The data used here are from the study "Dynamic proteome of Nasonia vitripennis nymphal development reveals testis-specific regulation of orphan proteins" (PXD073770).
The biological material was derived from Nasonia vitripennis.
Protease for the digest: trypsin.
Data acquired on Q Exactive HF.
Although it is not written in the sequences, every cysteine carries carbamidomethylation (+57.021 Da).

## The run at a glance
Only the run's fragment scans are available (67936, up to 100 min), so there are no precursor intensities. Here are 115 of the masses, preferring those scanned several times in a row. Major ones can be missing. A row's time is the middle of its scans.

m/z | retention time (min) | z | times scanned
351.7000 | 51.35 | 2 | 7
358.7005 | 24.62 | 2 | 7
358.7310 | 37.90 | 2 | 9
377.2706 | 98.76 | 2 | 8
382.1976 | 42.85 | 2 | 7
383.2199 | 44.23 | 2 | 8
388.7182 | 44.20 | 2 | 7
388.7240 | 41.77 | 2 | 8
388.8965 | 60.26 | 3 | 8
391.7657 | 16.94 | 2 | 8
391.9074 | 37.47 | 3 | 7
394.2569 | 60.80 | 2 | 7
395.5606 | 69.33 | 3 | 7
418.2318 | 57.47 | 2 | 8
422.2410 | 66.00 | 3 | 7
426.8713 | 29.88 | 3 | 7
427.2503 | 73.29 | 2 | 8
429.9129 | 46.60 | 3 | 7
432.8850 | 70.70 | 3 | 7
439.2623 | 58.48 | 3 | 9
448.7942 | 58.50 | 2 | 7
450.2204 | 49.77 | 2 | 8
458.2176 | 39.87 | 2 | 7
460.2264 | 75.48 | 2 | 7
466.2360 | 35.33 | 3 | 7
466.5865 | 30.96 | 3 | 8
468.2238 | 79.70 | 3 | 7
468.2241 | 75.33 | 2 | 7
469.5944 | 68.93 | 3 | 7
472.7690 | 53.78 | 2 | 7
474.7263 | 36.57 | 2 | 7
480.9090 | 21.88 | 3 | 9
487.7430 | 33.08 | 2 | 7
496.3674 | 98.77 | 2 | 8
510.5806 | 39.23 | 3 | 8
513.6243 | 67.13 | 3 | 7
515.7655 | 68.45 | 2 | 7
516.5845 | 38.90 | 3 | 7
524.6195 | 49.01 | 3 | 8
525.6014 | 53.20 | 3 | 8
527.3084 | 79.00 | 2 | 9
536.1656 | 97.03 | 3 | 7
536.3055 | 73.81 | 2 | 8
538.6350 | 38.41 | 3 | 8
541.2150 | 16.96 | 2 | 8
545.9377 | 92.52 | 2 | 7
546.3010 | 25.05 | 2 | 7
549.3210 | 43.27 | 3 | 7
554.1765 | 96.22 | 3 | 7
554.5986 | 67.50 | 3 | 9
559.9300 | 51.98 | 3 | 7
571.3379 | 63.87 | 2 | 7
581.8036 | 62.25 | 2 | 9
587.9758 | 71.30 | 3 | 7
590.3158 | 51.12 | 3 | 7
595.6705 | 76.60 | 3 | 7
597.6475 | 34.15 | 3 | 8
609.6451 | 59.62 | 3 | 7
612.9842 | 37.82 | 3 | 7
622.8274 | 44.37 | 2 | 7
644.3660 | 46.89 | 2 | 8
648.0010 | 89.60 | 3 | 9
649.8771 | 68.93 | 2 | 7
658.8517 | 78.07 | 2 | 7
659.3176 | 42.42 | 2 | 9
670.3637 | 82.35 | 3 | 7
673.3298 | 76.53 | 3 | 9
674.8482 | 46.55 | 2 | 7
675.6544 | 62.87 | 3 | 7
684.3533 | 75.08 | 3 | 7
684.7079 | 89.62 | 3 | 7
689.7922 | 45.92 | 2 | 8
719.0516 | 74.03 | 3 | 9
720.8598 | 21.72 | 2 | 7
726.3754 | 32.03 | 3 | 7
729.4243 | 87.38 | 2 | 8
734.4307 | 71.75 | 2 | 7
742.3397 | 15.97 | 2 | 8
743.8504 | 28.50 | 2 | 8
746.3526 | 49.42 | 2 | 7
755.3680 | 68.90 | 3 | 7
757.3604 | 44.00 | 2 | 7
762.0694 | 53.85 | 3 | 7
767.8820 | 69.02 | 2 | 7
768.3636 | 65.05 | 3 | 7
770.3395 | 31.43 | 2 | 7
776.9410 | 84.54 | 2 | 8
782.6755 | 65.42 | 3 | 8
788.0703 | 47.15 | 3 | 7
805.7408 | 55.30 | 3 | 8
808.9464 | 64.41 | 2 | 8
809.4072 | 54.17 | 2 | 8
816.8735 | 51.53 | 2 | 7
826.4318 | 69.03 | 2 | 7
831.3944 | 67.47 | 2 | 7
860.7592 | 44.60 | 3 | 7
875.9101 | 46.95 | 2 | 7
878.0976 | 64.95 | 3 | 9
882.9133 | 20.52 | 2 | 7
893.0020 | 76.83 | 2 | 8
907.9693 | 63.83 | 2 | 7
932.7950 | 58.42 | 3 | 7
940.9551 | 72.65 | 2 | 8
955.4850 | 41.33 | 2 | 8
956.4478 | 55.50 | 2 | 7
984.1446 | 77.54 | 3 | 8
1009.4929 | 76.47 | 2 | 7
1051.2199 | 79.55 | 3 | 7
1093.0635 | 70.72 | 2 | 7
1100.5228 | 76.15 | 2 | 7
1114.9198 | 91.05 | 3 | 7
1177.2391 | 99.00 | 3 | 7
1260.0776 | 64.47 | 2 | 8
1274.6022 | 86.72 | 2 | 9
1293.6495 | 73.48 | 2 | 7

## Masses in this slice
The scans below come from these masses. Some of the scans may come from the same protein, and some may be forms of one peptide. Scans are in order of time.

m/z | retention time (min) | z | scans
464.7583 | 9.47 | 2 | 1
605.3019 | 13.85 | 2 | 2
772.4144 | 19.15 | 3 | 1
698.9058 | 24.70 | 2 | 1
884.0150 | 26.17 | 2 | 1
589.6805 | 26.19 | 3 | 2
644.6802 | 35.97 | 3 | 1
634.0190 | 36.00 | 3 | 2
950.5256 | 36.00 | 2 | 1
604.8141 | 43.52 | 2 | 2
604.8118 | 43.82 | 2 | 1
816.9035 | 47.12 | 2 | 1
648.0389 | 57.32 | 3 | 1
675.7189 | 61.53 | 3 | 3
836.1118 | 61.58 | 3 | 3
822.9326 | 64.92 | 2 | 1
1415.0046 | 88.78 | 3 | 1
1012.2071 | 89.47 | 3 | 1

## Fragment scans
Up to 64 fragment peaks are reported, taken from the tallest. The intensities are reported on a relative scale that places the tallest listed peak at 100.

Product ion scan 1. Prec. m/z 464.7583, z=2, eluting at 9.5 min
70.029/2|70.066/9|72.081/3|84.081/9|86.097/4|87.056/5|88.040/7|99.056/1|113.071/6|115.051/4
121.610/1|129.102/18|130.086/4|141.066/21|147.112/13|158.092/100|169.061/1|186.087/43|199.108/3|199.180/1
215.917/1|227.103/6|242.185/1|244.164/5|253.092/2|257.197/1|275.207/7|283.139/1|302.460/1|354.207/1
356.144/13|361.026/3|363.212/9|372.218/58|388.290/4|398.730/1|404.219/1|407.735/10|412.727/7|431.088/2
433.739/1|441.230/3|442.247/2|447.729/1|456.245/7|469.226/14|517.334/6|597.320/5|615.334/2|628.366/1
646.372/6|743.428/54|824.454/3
Interpretation: NAPEEIKK
Probability correct: 99%
From: Titin (A0A7M7QQV0)
Matched peaks: 70.066 is imm P | 84.081 is imm K-NH3 | 86.097 is imm L/I | 87.056 is a1 | 129.102 is y1-H2O | 130.086 is y1-NH3 | 147.112 is y1 | 158.092 is a2 | 169.061 is b2-NH3 | 186.087 is b2 | 199.108 is internal PE-CO | 227.103 is internal PE | 242.185 is internal IK | 257.197 is y2-H2O | 275.207 is y2 | 283.139 is b3 | 356.144 is internal PEE | 363.212 is y6-H2O(2+) | 372.218 is y6(2+) | 388.290 is y3 | 398.730 is y7-H2O(2+) | 407.735 is y7(2+) | 456.245 is p-NH3(2+) | 469.226 is internal PEEI | 517.334 is y4 | 597.320 is internal PEEIK | 628.366 is y5-H2O | 646.372 is y5 | 743.428 is y6

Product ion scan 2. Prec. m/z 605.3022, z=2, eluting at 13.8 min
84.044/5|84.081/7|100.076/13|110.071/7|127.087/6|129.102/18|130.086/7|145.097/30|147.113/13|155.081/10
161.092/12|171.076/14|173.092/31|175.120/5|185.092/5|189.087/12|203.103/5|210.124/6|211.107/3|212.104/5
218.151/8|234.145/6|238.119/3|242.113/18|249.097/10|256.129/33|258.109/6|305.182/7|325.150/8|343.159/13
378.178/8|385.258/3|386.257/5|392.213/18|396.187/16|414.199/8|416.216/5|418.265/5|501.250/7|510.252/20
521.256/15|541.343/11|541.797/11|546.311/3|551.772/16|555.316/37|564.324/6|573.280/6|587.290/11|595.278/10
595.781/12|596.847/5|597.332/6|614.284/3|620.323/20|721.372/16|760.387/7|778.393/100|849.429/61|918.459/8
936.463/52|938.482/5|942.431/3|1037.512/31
Interpretation: ATTSAGTVESSAK
Probability correct: 99%
From: Titin (A0A7M7QQV0)
Matched peaks: 84.044 is imm E-H2O | 84.081 is imm K-NH3 | 129.102 is y1-H2O | 130.086 is y1-NH3 | 145.097 is a2 | 147.113 is y1 | 155.081 is b2-H2O | 161.092 is internal TS-CO | 171.076 is internal TS-H2O | 173.092 is b2 | 185.092 is internal TT-H2O | 189.087 is internal TS | 203.103 is internal TT | 218.151 is y2 | 256.129 is b3-H2O | 305.182 is y3 | 343.159 is b4-H2O | 392.213 is y4 | 414.199 is b5-H2O | 416.216 is y9-H2O(2+) | 510.252 is y11-H2O(2+) | 521.256 is y5 | 620.323 is y6 | 721.372 is y7 | 760.387 is y8-H2O | 778.393 is y8 | 849.429 is y9 | 918.459 is y10-H2O | 936.463 is y10 | 1037.512 is y11

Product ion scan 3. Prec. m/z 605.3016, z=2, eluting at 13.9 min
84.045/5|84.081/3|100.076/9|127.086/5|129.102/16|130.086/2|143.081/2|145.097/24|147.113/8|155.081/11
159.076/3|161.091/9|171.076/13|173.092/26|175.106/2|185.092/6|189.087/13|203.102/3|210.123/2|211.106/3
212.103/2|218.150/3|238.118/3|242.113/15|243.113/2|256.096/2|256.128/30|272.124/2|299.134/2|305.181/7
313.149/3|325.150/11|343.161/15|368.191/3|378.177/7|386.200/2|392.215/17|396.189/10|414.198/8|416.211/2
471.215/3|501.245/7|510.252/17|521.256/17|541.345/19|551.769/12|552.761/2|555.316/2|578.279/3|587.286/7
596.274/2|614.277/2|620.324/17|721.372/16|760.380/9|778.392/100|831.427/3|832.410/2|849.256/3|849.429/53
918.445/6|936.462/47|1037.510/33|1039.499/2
Same precursor as scan 2 and at about the same time. Recurring here: that scan's y4, y5, y6, y7, y8, y9, y10 and y11.
Interpretation: ATTSAGTVESSAK
Probability correct: 99%
From: Titin (A0A7M7QQV0)
Matched peaks: 84.045 is imm E-H2O | 84.081 is imm K-NH3 | 129.102 is y1-H2O | 130.086 is y1-NH3 | 145.097 is a2 | 147.113 is y1 | 155.081 is b2-H2O | 159.076 is internal SA | 161.091 is internal TS-CO | 171.076 is internal TS-H2O | 173.092 is b2 | 175.106 is internal TT-CO | 185.092 is internal TT-H2O | 189.087 is internal TS | 203.102 is internal TT | 218.150 is y2 | 256.128 is b3-H2O | 305.181 is y3 | 343.161 is b4-H2O | 392.215 is y4 | 414.198 is b5-H2O | 416.211 is y9-H2O(2+) | 471.215 is b6-H2O | 510.252 is y11-H2O(2+) | 521.256 is y5 | 620.324 is y6 | 721.372 is y7 | 760.380 is y8-H2O | 778.392 is y8 | 831.427 is y9-H2O | 832.410 is y9-NH3 | 849.429 is y9 | 918.445 is y10-H2O | 936.462 is y10 | 1037.510 is y11

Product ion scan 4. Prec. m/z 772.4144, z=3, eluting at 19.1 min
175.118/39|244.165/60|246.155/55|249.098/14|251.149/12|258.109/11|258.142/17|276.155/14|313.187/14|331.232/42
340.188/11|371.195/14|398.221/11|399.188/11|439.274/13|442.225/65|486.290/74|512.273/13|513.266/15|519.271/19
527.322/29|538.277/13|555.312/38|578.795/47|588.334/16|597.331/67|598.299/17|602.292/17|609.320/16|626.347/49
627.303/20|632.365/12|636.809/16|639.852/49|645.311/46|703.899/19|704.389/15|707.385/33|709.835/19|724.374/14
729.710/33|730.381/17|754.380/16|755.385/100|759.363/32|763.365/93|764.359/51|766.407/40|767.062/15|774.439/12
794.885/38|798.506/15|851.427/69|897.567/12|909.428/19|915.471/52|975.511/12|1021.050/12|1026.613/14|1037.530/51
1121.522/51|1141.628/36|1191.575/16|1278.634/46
Interpretation: RGPKPDEEKHDEVALKPIEK
Probability correct: 99%
From: Titin (A0A7M7QQV0)
Matched peaks: 258.142 is y2-H2O | 276.155 is y2 | 439.274 is b4 | 486.290 is y4 | 519.271 is b9(2+) | 578.795 is b10-H2O(2+) | 639.852 is y11(2+) | 645.311 is b11(2+) | 703.899 is y12(2+) | 709.835 is b12(2+) | 759.363 is b13(2+) | 763.365 is b7-NH3 | 766.407 is p-H2O(3+) | 794.885 is b14(2+) | 798.506 is y7 | 851.427 is b15(2+) | 897.567 is y8 | 909.428 is b8 | 915.471 is b16(2+) | 1026.613 is y9 | 1037.530 is b9 | 1141.628 is y10

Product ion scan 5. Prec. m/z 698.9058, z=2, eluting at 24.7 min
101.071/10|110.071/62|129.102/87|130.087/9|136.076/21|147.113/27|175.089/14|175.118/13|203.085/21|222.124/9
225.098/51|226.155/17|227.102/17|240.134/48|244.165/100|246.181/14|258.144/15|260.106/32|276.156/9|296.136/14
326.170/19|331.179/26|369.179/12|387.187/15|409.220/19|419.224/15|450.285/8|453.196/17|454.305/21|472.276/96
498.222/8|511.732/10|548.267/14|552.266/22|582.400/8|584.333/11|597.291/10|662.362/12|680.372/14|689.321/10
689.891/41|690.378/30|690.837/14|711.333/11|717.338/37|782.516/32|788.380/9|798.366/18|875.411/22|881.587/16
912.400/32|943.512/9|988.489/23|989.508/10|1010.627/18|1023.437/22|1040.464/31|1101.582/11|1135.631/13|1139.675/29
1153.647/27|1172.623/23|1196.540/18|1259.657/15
Interpretation: EKEEVSLKPIPK
Probability correct: 99%
From: Titin (A0A7M7QQV0)
Matched peaks: 129.102 is y1-H2O | 130.087 is y1-NH3 | 147.113 is y1 | 226.155 is y2-H2O | 240.134 is b2-H2O | 244.165 is y2 | 258.144 is b2 | 369.179 is b3-H2O | 387.187 is b3 | 454.305 is y4 | 498.222 is b4-H2O | 582.400 is y5 | 597.291 is b5-H2O | 689.891 is p-H2O(2+) | 782.516 is y7 | 881.587 is y8 | 943.512 is b8 | 1010.627 is y9 | 1135.631 is b10-H2O | 1139.675 is y10 | 1153.647 is b10
Further peaks fit a co-eluting peptide: HSAILSAPQTDEK (2+, m/z 698.86): 225.098 is b2 | 276.156 is y2 | 296.136 is b3 | 409.220 is b4 | 680.372 is b7 | 717.338 is y6 | 788.380 is y7 | 875.411 is y8 | 1101.582 is y10 | 1172.623 is y11 | 1259.657 is y12

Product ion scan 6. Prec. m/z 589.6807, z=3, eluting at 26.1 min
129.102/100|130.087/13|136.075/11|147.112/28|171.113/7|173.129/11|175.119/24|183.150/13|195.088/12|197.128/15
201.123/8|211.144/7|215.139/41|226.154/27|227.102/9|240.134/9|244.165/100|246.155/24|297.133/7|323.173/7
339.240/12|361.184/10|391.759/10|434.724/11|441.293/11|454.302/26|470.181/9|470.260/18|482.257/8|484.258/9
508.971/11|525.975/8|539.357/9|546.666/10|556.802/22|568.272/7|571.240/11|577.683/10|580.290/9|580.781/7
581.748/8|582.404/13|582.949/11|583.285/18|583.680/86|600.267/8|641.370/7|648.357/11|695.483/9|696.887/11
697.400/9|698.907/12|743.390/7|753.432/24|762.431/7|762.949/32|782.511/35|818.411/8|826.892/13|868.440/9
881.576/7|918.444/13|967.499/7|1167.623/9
Against scan 5, this peptide measures about 370.22 Da heavier. Recurring here: scan 5's y1, y2, y4, y5, y7 and y8.
Interpretation: EIKEKEEVSLKPIPK
Probability correct: 99%
From: Titin (A0A7M7QQV0)
Matched peaks: 129.102 is y1-H2O | 130.087 is y1-NH3 | 147.112 is y1 | 173.129 is internal SL-CO | 183.150 is internal PI-CO | 201.123 is internal SL | 211.144 is internal PI | 215.139 is a2 | 226.154 is y2-H2O | 244.165 is y2 | 339.240 is y3-H2O | 391.759 is y7(2+) | 434.724 is b7-H2O(2+) | 441.293 is y8(2+) | 454.302 is y4 | 482.257 is b4-H2O | 484.258 is b8-H2O(2+) | 508.971 is y13(3+) | 546.666 is y14(3+) | 582.404 is y5 | 583.680 is p-H2O(3+) | 648.357 is b11-H2O(2+) | 695.483 is y6 | 696.887 is b12-H2O(2+) | 698.907 is y12(2+) | 753.432 is b13-H2O(2+) | 762.431 is b13(2+) | 762.949 is y13(2+) | 782.511 is y7 | 868.440 is b7-H2O | 881.576 is y8 | 967.499 is b8-H2O | 1167.623 is b10-H2O

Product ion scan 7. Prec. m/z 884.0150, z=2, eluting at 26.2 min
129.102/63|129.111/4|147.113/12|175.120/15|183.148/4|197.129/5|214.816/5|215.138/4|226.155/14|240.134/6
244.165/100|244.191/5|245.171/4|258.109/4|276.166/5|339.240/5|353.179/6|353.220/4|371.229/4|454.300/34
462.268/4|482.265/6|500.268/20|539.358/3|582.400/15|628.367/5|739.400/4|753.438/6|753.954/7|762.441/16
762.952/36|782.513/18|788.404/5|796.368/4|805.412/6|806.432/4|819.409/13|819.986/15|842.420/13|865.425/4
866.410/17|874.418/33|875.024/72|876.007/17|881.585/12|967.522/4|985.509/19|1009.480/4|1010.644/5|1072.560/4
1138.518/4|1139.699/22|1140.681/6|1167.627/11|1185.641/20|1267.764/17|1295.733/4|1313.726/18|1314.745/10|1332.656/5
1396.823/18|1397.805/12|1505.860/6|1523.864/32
Same neutral mass as scan 6, at another charge and at about the same time. Shared peaks include scan 6's b13(2+), y1, y2, y4, y5, y7, y8 and y13(2+).
Interpretation: EIKEKEEVSLKPIPK
Probability correct: 99%
From: Titin (A0A7M7QQV0)
Matched peaks: 129.102 is y1-H2O | 147.113 is y1 | 215.138 is a2 | 226.155 is y2-H2O | 244.165 is y2 | 339.240 is y3-H2O | 353.220 is b3-H2O | 371.229 is b3 | 454.300 is y4 | 482.265 is b4-H2O | 500.268 is b4 | 582.400 is y5 | 628.367 is b5 | 739.400 is b6-H2O | 753.438 is b13-H2O(2+) | 753.954 is y13-H2O(2+) | 762.441 is b13(2+) | 762.952 is y13(2+) | 782.513 is y7 | 875.024 is p-H2O(2+) | 881.585 is y8 | 967.522 is b8-H2O | 985.509 is b8 | 1010.644 is y9 | 1072.560 is b9 | 1167.627 is b10-H2O | 1185.641 is b10 | 1267.764 is y11 | 1295.733 is b11-H2O | 1313.726 is b11 | 1396.823 is y12 | 1505.860 is b13-H2O | 1523.864 is b13

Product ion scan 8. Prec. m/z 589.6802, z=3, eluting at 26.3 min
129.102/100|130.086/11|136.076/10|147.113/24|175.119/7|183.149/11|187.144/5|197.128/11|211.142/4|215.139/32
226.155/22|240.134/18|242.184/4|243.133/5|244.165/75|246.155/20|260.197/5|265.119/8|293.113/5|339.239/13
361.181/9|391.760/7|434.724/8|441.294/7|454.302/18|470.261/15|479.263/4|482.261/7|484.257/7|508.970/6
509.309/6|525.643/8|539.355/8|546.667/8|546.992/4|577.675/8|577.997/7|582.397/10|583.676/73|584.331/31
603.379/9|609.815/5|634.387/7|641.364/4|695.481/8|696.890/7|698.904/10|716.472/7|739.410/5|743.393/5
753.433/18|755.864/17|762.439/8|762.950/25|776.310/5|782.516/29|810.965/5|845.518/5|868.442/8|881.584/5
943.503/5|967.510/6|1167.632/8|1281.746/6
The same precursor as scan 6 and at about the same time. Shared peaks include that scan's y7, y7(2+), y8, y8(2+), y12(2+), y13(2+), y13(3+) and y14(3+).
Interpretation: EIKEKEEVSLKPIPK
Probability correct: 99%
From: Titin (A0A7M7QQV0)
Matched peaks: 129.102 is y1-H2O | 130.086 is y1-NH3 | 147.113 is y1 | 183.149 is internal PI-CO | 211.142 is internal PI | 215.139 is a2 | 226.155 is y2-H2O | 242.184 is internal IK | 243.133 is b2 | 244.165 is y2 | 339.239 is y3-H2O | 391.760 is y7(2+) | 434.724 is b7-H2O(2+) | 441.294 is y8(2+) | 454.302 is y4 | 482.261 is b4-H2O | 484.257 is b8-H2O(2+) | 508.970 is y13(3+) | 509.309 is y13(3+) 13C | 546.667 is y14(3+) | 582.397 is y5 | 583.676 is p-H2O(3+) | 634.387 is y11(2+) | 695.481 is y6 | 696.890 is b12-H2O(2+) | 698.904 is y12(2+) | 753.433 is b13-H2O(2+) | 762.439 is b13(2+) | 762.950 is y13(2+) | 782.516 is y7 | 810.965 is b14(2+) | 868.442 is b7-H2O | 881.584 is y8 | 967.510 is b8-H2O | 1167.632 is b10-H2O

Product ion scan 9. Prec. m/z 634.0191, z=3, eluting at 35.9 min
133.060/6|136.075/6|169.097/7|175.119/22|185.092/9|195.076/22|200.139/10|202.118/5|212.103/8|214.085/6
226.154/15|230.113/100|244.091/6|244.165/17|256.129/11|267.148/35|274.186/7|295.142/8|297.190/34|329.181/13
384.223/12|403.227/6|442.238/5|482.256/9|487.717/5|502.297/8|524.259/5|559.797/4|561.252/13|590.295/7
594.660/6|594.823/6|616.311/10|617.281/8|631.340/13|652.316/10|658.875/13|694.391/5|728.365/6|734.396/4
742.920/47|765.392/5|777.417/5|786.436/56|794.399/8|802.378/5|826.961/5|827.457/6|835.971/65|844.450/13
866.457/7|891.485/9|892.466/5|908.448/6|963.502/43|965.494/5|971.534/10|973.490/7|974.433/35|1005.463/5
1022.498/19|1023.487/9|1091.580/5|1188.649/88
Interpretation: TQVSPAKPKPTIQWYR
Probability correct: 99%
From: Titin (A0A7M7QQV0)
Matched peaks: 136.075 is imm Y | 169.097 is internal PA | 175.119 is y1 | 185.092 is internal SP | 200.139 is internal AK | 202.118 is a2 | 212.103 is b2-H2O | 226.154 is internal KP | 230.113 is b2 | 256.129 is internal SPA | 297.190 is internal PAK | 329.181 is b3 | 384.223 is internal SPAK | 482.256 is y7(2+) | 524.259 is y3 | 594.823 is y9(2+) | 652.316 is y4 | 658.875 is y10(2+) | 694.391 is y11(2+) | 742.920 is y12(2+) | 786.436 is y13(2+) | 826.961 is y14-H2O(2+) | 827.457 is y14-NH3(2+) | 835.971 is y14(2+) | 866.457 is y6 | 891.485 is y15-NH3(2+) | 963.502 is y7 | 1188.649 is y9
Further peaks fit a co-eluting peptide: DQNNYEVEVR (2+, m/z 633.29): 244.091 is b2 | 274.186 is y2 | 403.227 is y3 | 502.297 is y4 | 631.340 is y5 | 794.399 is y6 | 908.448 is y7

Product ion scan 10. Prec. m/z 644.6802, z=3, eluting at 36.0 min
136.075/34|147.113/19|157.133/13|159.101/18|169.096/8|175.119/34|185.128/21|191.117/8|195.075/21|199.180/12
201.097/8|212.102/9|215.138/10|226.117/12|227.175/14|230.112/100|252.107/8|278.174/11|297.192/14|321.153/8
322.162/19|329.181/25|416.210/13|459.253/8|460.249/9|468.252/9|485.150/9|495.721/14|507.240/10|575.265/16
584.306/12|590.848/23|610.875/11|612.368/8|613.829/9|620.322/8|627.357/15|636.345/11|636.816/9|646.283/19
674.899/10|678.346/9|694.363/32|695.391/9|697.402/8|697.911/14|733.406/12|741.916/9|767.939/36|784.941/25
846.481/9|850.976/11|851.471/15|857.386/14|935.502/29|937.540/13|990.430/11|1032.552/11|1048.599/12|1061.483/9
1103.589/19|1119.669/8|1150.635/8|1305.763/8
Interpretation: TQVSPAKPKPTIQW[Dioxidation]YR
Probability correct: 35%
Next best: another sequence or form, probability 65%
From: Titin (A0A7M7QQV0), if the peptide is right
Matched peaks: 136.075 is imm Y | 175.119 is y1 | 212.102 is b2-H2O | 230.112 is b2 | 297.192 is internal PAK | 321.153 is y2-NH3 | 329.181 is b3 | 416.210 is b4 | 584.306 is b6 | 937.540 is b9

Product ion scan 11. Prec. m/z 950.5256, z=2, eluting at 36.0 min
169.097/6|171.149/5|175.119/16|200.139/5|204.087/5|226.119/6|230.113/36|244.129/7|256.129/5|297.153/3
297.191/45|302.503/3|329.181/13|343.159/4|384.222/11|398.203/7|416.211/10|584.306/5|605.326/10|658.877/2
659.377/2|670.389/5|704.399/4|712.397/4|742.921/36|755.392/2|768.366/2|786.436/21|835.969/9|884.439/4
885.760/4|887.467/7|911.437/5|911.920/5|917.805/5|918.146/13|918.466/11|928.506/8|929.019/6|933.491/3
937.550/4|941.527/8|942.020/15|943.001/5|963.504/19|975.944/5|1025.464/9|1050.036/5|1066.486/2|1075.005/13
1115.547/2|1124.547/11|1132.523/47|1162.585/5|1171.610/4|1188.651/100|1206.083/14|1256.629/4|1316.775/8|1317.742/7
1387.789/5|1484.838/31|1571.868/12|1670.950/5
Same neutral mass as scan 9, in a different charge state and at about the same time. Recurring here: scan 9's b3, y1, y7, y9, y10(2+), y12(2+), y13(2+) and y14(2+).
Interpretation: TQVSPAKPKPTIQWYR
Probability correct: 99%
From: Titin (A0A7M7QQV0)
Matched peaks: 169.097 is internal PA | 175.119 is y1 | 200.139 is internal AK | 230.113 is b2 | 256.129 is internal SPA | 297.191 is internal PAK | 329.181 is b3 | 384.222 is internal SPAK | 398.203 is b4-H2O | 416.211 is b4 | 584.306 is b6 | 658.877 is y10(2+) | 659.377 is y10(2+) 13C | 712.397 is b7 | 742.921 is y12(2+) | 786.436 is y13(2+) | 835.969 is y14(2+) | 937.550 is b9 | 941.527 is p-H2O(2+) | 942.020 is p-NH3(2+) | 963.504 is y7 | 1188.651 is y9 | 1387.789 is y11 | 1484.838 is y12 | 1571.868 is y13 | 1670.950 is y14

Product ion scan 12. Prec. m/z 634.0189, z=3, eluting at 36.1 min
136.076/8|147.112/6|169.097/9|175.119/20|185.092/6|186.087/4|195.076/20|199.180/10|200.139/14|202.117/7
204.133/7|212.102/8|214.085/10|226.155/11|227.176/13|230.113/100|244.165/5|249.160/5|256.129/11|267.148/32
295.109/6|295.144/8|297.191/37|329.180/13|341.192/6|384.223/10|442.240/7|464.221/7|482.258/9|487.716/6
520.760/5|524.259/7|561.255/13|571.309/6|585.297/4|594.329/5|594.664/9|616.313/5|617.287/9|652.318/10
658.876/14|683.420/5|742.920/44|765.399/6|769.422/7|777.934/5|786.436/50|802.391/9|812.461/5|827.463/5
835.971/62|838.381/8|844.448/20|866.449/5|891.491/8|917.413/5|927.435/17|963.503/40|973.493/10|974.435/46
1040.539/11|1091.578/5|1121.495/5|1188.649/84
The same precursor as scan 9 and at about the same time. The peaks in common include that scan's y6, y7, y7(2+), y9, y10(2+), y12(2+), y13(2+) and y14(2+).
Interpretation: TQVSPAKPKPTIQWYR
Probability correct: 99%
From: Titin (A0A7M7QQV0)
Matched peaks: 136.076 is imm Y | 169.097 is internal PA | 175.119 is y1 | 185.092 is internal SP | 200.139 is internal AK | 202.117 is a2 | 212.102 is b2-H2O | 226.155 is internal KP | 230.113 is b2 | 256.129 is internal SPA | 297.191 is internal PAK | 329.180 is b3 | 384.223 is internal SPAK | 482.258 is y7(2+) | 524.259 is y3 | 652.318 is y4 | 658.876 is y10(2+) | 742.920 is y12(2+) | 765.399 is y5 | 786.436 is y13(2+) | 827.463 is y14-NH3(2+) | 835.971 is y14(2+) | 866.449 is y6 | 891.491 is y15-NH3(2+) | 963.503 is y7 | 1188.649 is y9

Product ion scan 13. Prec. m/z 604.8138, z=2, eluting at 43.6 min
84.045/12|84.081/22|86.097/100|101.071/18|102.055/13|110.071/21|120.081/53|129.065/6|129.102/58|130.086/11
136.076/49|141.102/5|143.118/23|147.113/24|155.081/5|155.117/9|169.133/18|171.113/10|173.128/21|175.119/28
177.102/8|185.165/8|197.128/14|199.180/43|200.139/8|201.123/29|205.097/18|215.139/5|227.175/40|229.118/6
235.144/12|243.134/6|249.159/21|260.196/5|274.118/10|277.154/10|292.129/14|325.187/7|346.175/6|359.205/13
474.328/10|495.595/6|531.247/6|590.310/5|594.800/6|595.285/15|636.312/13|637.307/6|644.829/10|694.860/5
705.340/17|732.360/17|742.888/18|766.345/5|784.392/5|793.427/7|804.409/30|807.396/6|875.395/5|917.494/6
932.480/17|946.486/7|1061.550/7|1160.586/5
Interpretation: FGSIVDENTVK
Probability correct: 99%
From: Titin (A0A7M7QQV0)
Matched peaks: 84.045 is imm E-H2O | 84.081 is imm K-NH3 | 86.097 is imm L/I | 102.055 is imm E | 120.081 is imm F | 129.102 is y1-H2O | 130.086 is y1-NH3 | 147.113 is y1 | 177.102 is a2 | 205.097 is b2 | 274.118 is b3-H2O | 292.129 is b3 | 590.310 is y5 | 705.340 is y6 | 804.409 is y7 | 917.494 is y8 | 1061.550 is y10

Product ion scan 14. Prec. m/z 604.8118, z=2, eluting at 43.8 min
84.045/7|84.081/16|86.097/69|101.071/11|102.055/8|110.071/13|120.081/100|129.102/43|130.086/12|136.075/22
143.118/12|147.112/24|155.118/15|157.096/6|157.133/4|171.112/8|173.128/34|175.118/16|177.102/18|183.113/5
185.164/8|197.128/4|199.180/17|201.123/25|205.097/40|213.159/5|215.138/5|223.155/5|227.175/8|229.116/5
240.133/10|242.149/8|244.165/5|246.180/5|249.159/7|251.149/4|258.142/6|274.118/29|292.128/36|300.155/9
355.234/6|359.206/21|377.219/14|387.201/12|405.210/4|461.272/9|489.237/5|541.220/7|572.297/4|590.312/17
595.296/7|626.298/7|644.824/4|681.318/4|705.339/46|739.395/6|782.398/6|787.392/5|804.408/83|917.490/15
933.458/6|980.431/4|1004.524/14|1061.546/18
The same precursor as scan 13 and at about the same time. Recurring here: that scan's b2, b3, y1, y5, y6, y7, y8 and y10.
Interpretation: FGSIVDENTVK
Probability correct: 99%
From: Titin (A0A7M7QQV0)
Matched peaks: 84.045 is imm E-H2O | 84.081 is imm K-NH3 | 86.097 is imm L/I | 102.055 is imm E | 120.081 is imm F | 129.102 is y1-H2O | 130.086 is y1-NH3 | 147.112 is y1 | 173.128 is internal SI-CO | 177.102 is a2 | 183.113 is internal SI-H2O | 185.164 is internal IV-CO | 201.123 is internal SI | 205.097 is b2 | 213.159 is internal IV | 240.133 is internal GSI-H2O | 246.180 is y2 | 258.142 is internal GSI | 274.118 is b3-H2O | 292.128 is b3 | 377.219 is a4 | 387.201 is b4-H2O | 405.210 is b4 | 461.272 is y4 | 572.297 is y5-H2O | 590.312 is y5 | 705.339 is y6 | 804.408 is y7 | 917.490 is y8 | 1004.524 is y9 | 1061.546 is y10

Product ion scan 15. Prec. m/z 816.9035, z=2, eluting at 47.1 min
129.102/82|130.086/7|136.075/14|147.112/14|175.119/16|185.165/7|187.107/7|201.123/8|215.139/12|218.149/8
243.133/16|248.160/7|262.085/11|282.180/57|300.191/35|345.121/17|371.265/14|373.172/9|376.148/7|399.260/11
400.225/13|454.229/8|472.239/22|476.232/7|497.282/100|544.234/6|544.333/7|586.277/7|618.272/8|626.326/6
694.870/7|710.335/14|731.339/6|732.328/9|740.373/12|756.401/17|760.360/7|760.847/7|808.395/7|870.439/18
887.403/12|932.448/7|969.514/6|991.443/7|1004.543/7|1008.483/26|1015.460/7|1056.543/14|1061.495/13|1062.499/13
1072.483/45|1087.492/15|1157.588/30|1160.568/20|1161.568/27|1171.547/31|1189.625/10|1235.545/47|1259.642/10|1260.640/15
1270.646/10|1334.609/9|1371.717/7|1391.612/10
Interpretation: DEKVVEEEVVEEAK with an M+1 precursor
Probability correct: 90%
From: Titin (A0A7M7QQV0)
Matched peaks: 129.102 is y1-H2O | 130.086 is y1-NH3 | 147.112 is y1 | 201.123 is y2-NH3 | 218.149 is y2 | 373.172 is b3 | 454.229 is b4-H2O | 472.239 is b4 | 476.232 is y4 | 932.448 is y8 | 1061.495 is y9 | 1062.499 is y9 13C | 1160.568 is y10 | 1161.568 is y10 13C | 1259.642 is y11 | 1260.640 is y11 13C

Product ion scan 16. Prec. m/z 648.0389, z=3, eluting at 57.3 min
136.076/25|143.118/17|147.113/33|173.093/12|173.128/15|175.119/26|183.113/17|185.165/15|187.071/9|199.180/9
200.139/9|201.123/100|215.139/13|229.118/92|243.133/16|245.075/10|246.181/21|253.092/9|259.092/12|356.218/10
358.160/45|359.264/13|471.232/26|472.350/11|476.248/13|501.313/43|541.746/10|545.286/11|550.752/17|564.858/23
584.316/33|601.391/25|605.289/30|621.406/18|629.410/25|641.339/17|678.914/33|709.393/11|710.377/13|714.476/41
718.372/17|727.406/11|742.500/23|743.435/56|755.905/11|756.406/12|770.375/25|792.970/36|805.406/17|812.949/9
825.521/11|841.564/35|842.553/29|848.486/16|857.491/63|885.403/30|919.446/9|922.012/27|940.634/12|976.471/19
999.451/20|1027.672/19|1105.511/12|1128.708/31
Interpretation: VEEVEDITSVVLKPTKR
Probability correct: 90%
From: Titin (A0A7M7QQV0)
Matched peaks: 175.119 is y1 | 201.123 is a2 | 215.139 is internal IT | 229.118 is b2 | 245.075 is internal ED | 259.092 is internal EE | 358.160 is b3 | 501.313 is y4 | 564.858 is y10(2+) | 621.406 is y11(2+) | 629.410 is y5 | 678.914 is y12(2+) | 742.500 is y6 | 743.435 is y13(2+) | 792.970 is y14(2+) | 841.564 is y7 | 848.486 is y15-H2O(2+) | 857.491 is y15(2+) | 922.012 is y16(2+) | 940.634 is y8 | 1128.708 is y10
Further peaks fit a co-eluting peptide: ARNELGEDNTQIELIVK (3+, m/z 648.01): 147.113 is y1 | 246.181 is y2 | 359.264 is y3 | 471.232 is b4 | 472.350 is y4 | 584.316 is b5 | 601.391 is y5 | 641.339 is b6 | 714.476 is y6 | 770.375 is b7 | 885.403 is b8 | 999.451 is b9

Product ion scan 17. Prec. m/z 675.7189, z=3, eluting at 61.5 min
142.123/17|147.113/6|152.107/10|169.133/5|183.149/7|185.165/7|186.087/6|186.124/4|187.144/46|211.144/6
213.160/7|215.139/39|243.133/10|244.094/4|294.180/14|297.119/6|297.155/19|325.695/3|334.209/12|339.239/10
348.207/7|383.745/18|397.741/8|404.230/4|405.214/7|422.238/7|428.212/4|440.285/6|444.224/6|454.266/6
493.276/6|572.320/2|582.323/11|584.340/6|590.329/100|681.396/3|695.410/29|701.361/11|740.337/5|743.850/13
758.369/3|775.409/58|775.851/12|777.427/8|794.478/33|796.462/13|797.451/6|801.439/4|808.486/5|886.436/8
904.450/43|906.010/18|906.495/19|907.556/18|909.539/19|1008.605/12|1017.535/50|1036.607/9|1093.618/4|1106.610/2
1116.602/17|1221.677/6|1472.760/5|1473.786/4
Interpretation: LTPLKDQIVLEGQPAQFK
Probability correct: 99%
From: Titin (A0A7M7QQV0)
Matched peaks: 147.113 is y1 | 183.149 is internal PL-CO | 185.165 is internal IV-CO | 186.087 is internal GQ | 187.144 is a2 | 211.144 is internal PL | 213.160 is internal IV | 215.139 is b2 | 243.133 is internal LE | 244.094 is internal DQ | 294.180 is y2 | 297.155 is internal QPA | 325.695 is b6-H2O(2+) | 339.239 is internal PLK | 404.230 is y3-H2O | 405.214 is y3-NH3 | 422.238 is y3 | 428.212 is internal LEGQ | 440.285 is internal TPLK | 444.224 is internal PAQF | 454.266 is internal PLKD | 493.276 is y4 | 582.323 is internal PLKDQ | 590.329 is y5 | 695.410 is internal PLKDQI | 701.361 is y6-NH3 | 775.409 is y7 | 796.462 is b7 | 886.436 is y8-H2O | 904.450 is y8 | 906.010 is y16(2+) | 909.539 is b8 | 1008.605 is b9 | 1017.535 is y9 | 1116.602 is y10 | 1472.760 is y13

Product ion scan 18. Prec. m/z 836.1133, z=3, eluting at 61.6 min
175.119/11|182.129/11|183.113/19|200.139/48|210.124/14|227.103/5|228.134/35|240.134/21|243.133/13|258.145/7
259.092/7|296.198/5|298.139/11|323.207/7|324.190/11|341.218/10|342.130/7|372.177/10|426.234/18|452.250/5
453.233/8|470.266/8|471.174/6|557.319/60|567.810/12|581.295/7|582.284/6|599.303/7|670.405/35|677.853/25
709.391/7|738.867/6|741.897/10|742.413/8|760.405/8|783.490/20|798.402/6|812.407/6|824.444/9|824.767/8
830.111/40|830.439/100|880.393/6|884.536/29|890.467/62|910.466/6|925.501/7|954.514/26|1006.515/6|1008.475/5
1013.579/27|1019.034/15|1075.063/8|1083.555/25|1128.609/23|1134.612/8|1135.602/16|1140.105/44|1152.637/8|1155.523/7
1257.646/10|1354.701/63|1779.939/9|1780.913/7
Interpretation: QVIEEKPAEKPEDETILPWVR
Probability correct: 99%
From: Titin (A0A7M7QQV0)
Matched peaks: 175.119 is y1 | 200.139 is a2 | 210.124 is b2-H2O | 227.103 is internal PE | 228.134 is b2 | 240.134 is internal EK-H2O | 243.133 is internal IE | 258.145 is internal EK | 259.092 is internal EE | 298.139 is internal PAE | 323.207 is b3-H2O | 324.190 is b3-NH3 | 341.218 is b3 | 342.130 is internal PED | 372.177 is internal IEE | 426.234 is internal EKPA | 452.250 is b4-H2O | 453.233 is b4-NH3 | 470.266 is b4 | 471.174 is internal PEDE | 557.319 is y4 | 567.810 is b10-H2O(2+) | 581.295 is b5-H2O | 599.303 is b5 | 670.405 is y5 | 677.853 is y11(2+) | 709.391 is b6-H2O | 738.867 is b13-NH3(2+) | 741.897 is y12(2+) | 760.405 is y19(3+) | 783.490 is y6 | 824.444 is b7 | 830.111 is p-H2O(3+) | 830.439 is p-NH3(3+) | 884.536 is y7 | 890.467 is y15(2+) | 954.514 is y16(2+) | 1006.515 is b9-H2O | 1013.579 is y8 | 1019.034 is y17(2+) | 1083.555 is y18(2+) | 1128.609 is y9 | 1134.612 is b10-H2O | 1135.602 is b10-NH3 | 1140.105 is y19(2+) | 1152.637 is b10 | 1257.646 is y10 | 1354.701 is y11 | 1779.939 is y15

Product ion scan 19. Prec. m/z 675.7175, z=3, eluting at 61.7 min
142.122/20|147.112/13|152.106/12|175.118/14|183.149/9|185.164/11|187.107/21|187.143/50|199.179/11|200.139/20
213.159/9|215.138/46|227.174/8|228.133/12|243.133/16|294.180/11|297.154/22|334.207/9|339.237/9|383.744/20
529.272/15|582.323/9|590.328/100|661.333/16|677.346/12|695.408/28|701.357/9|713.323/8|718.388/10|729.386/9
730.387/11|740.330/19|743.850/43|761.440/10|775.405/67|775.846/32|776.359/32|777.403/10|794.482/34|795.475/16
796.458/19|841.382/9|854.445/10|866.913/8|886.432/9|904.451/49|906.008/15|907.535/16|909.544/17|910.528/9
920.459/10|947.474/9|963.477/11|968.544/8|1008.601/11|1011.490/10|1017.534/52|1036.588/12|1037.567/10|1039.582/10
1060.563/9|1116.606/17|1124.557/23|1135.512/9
Same precursor as scan 17 and at about the same time. The peaks in common include scan 17's y1, y2, y5, y7, y8, y9, y10 and y16(2+).
Interpretation: LTPLKDQIVLEGQPAQFK
Probability correct: 99%
From: Titin (A0A7M7QQV0)
Matched peaks: 147.112 is y1 | 185.164 is internal IV-CO | 187.143 is a2 | 213.159 is internal IV | 215.138 is b2 | 243.133 is internal LE | 294.180 is y2 | 297.154 is internal QPA | 339.237 is internal PLK | 582.323 is internal PLKDQ | 590.328 is y5 | 695.408 is internal PLKDQI | 701.357 is y6-NH3 | 718.388 is y6 | 775.405 is y7 | 796.458 is b7 | 886.432 is y8-H2O | 904.451 is y8 | 906.008 is y16(2+) | 909.544 is b8 | 1008.601 is b9 | 1017.534 is y9 | 1116.606 is y10

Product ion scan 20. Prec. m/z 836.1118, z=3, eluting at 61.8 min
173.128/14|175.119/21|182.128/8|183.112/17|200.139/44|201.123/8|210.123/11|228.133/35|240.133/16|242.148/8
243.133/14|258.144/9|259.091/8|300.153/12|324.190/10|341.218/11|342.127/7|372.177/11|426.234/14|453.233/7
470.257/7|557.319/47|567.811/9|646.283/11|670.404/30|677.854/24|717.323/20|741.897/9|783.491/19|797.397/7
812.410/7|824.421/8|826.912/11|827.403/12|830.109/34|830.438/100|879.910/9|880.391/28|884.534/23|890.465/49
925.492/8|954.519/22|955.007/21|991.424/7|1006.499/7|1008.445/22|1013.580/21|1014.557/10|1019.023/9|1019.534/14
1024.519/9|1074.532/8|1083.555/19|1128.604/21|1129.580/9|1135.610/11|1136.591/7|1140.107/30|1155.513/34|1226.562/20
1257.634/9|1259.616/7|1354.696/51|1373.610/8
The same precursor as scan 18 and at about the same time. The peaks in common include that scan's y11, y11(2+), y12(2+), y15(2+), y16(2+), y17(2+), y18(2+) and y19(2+).
Interpretation: QVIEEKPAEKPEDETILPWVR
Probability correct: 99%
From: Titin (A0A7M7QQV0)
Matched peaks: 175.119 is y1 | 200.139 is a2 | 210.123 is b2-H2O | 228.133 is b2 | 240.133 is internal EK-H2O | 243.133 is internal IE | 258.144 is internal EK | 259.091 is internal EE | 324.190 is b3-NH3 | 341.218 is b3 | 342.127 is internal PED | 372.177 is internal IEE | 426.234 is internal EKPA | 453.233 is b4-NH3 | 470.257 is b4 | 557.319 is y4 | 567.811 is b10-H2O(2+) | 670.404 is y5 | 677.854 is y11(2+) | 741.897 is y12(2+) | 783.491 is y6 | 830.109 is p-H2O(3+) | 830.438 is p-NH3(3+) | 884.534 is y7 | 890.465 is y15(2+) | 954.519 is y16(2+) | 1013.580 is y8 | 1019.023 is y17(2+) | 1024.519 is b9 | 1083.555 is y18(2+) | 1128.604 is y9 | 1135.610 is b10-NH3 | 1140.107 is y19(2+) | 1257.634 is y10 | 1354.696 is y11

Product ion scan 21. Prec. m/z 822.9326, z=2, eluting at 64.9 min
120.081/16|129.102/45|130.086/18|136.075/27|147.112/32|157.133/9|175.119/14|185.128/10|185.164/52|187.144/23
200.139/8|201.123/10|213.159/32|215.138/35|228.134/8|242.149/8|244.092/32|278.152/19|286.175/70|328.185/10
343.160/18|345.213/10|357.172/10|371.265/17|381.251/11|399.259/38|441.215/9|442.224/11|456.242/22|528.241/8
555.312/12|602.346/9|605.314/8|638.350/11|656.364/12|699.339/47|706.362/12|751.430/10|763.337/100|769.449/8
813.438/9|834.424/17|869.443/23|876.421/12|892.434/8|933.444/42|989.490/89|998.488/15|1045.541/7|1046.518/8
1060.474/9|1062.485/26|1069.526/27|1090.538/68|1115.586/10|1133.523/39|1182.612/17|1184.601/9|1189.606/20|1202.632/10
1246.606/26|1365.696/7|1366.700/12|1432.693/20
Interpretation: VIDQVTPWTEESIK
Probability correct: 90%
From: Titin (A0A7M7QQV0)
Matched peaks: 129.102 is y1-H2O | 130.086 is y1-NH3 | 147.112 is y1 | 185.164 is a2 | 213.159 is b2 | 328.185 is b3 | 343.160 is internal DQV | 456.242 is b4 | 555.312 is b5 | 605.314 is y5 | 638.350 is b6-H2O | 656.364 is b6 | 706.362 is y6 | 892.434 is y7 | 989.490 is y8 | 1090.538 is y9 | 1189.606 is y10 | 1432.693 is y12

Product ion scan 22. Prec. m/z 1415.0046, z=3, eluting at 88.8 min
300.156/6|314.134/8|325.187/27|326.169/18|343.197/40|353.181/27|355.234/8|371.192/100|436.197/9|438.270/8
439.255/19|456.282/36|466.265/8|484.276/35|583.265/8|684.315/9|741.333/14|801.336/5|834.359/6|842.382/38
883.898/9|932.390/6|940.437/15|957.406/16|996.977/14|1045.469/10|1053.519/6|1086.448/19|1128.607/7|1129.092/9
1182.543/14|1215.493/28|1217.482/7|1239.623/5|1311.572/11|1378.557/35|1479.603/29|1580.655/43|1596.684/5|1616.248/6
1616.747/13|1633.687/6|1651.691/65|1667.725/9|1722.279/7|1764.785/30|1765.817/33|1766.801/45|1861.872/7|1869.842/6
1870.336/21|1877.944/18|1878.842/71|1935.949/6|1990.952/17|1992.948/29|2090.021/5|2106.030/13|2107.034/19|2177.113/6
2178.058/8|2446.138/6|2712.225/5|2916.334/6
Interpretation: EGALIPESPDFQMIHEGNNAVLLIATTYEEDTGTFTCR with an M+3 precursor
Probability correct: 98%
From: Titin (A0A7M7QQV0)
Matched peaks: 314.134 is internal PES | 343.197 is a4 | 353.181 is b4-H2O | 355.234 is internal GALI | 371.192 is b4 | 436.197 is y3 | 456.282 is a5 | 466.265 is b5-H2O | 484.276 is b5 | 583.265 is y4 | 684.315 is y5 | 741.333 is y6 | 842.382 is y7 | 957.406 is y8 | 1086.448 is y9 | 1215.493 is y10 | 1378.557 is y11 | 1479.603 is y12 | 1580.655 is y13 | 1616.248 is y28(2+) | 1616.747 is y28(2+) 13C | 1633.687 is y14-H2O | 1651.691 is y14 | 1722.279 is y30(2+) | 1764.785 is y15 | 1765.817 is y31(2+) | 1869.842 is y33-H2O(2+) | 1870.336 is y33-NH3(2+) | 1878.842 is y33(2+) | 1990.952 is y17 | 2090.021 is y18 | 2446.138 is y22 | 2712.225 is y24

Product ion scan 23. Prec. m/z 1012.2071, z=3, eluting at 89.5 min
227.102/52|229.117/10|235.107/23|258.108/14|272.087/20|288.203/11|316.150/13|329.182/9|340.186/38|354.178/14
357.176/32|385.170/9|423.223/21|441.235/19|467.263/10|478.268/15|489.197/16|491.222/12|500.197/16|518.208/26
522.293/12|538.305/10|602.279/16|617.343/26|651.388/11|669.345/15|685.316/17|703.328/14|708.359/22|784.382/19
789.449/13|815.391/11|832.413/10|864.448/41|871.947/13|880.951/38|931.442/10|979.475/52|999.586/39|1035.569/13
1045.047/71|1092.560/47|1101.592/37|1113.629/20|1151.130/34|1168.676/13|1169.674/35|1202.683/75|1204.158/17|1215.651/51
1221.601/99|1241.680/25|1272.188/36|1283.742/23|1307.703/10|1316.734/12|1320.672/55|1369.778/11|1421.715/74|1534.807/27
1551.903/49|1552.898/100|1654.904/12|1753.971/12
Interpretation: DSSIDIPQQIAIVDAVKPWIEEEVVLK
Probability correct: 90%
From: Titin (A0A7M7QQV0)
Matched peaks: 272.087 is b3-H2O | 385.170 is b4-H2O | 500.197 is b5-H2O | 518.208 is b5 | 1202.683 is y21(2+) | 1241.680 is y10 | 1316.734 is y23(2+) | 1369.778 is y11 | 1654.904 is y14 | 1753.971 is y15

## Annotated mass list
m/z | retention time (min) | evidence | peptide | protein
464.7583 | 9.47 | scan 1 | NAPEEIKK | Titin (A0A7M7QQV0)
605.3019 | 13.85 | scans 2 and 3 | ATTSAGTVESSAK | Titin (A0A7M7QQV0)
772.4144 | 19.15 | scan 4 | RGPKPDEEKHDEVALKPIEK | Titin (A0A7M7QQV0)
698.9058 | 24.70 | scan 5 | EKEEVSLKPIPK | Titin (A0A7M7QQV0)
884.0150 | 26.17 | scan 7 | EIKEKEEVSLKPIPK | Titin (A0A7M7QQV0)
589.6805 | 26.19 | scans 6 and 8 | EIKEKEEVSLKPIPK | Titin (A0A7M7QQV0)
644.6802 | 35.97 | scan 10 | TQVSPAKPKPTIQW[Dioxidation]YR (only a guess) | Titin (A0A7M7QQV0), if the peptide is right
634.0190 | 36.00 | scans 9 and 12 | TQVSPAKPKPTIQWYR | Titin (A0A7M7QQV0)
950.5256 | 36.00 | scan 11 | TQVSPAKPKPTIQWYR | Titin (A0A7M7QQV0)
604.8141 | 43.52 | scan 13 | FGSIVDENTVK | Titin (A0A7M7QQV0)
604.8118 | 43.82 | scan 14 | FGSIVDENTVK | Titin (A0A7M7QQV0)
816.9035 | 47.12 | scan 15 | DEKVVEEEVVEEAK with an M+1 precursor | Titin (A0A7M7QQV0)
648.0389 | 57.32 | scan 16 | VEEVEDITSVVLKPTKR | Titin (A0A7M7QQV0)
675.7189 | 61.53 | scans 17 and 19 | LTPLKDQIVLEGQPAQFK | Titin (A0A7M7QQV0)
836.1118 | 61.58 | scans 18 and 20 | QVIEEKPAEKPEDETILPWVR | Titin (A0A7M7QQV0)
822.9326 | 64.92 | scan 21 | VIDQVTPWTEESIK | Titin (A0A7M7QQV0)
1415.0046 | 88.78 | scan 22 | EGALIPESPDFQMIHEGNNAVLLIATTYEEDTGTFTCR with an M+3 precursor | Titin (A0A7M7QQV0)
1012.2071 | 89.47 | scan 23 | DSSIDIPQQIAIVDAVKPWIEEEVVLK | Titin (A0A7M7QQV0)

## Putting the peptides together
- Scans 1, 2, 3, 4, 5, 6, 7, 8, 9, 11, 12, 13, 14, 15, 16, 17, 18, 19, 20, 21, 22 and 23: 14 peptides of Titin (A0A7M7QQV0). These scans cover residues 4714-4798, 4832-4842, 4897-4923, 5137-5150, 5248-5268, 5280-5315, 5319-5341 and 5351-5364 of its 20151 residues. Scan 10 may belong here too.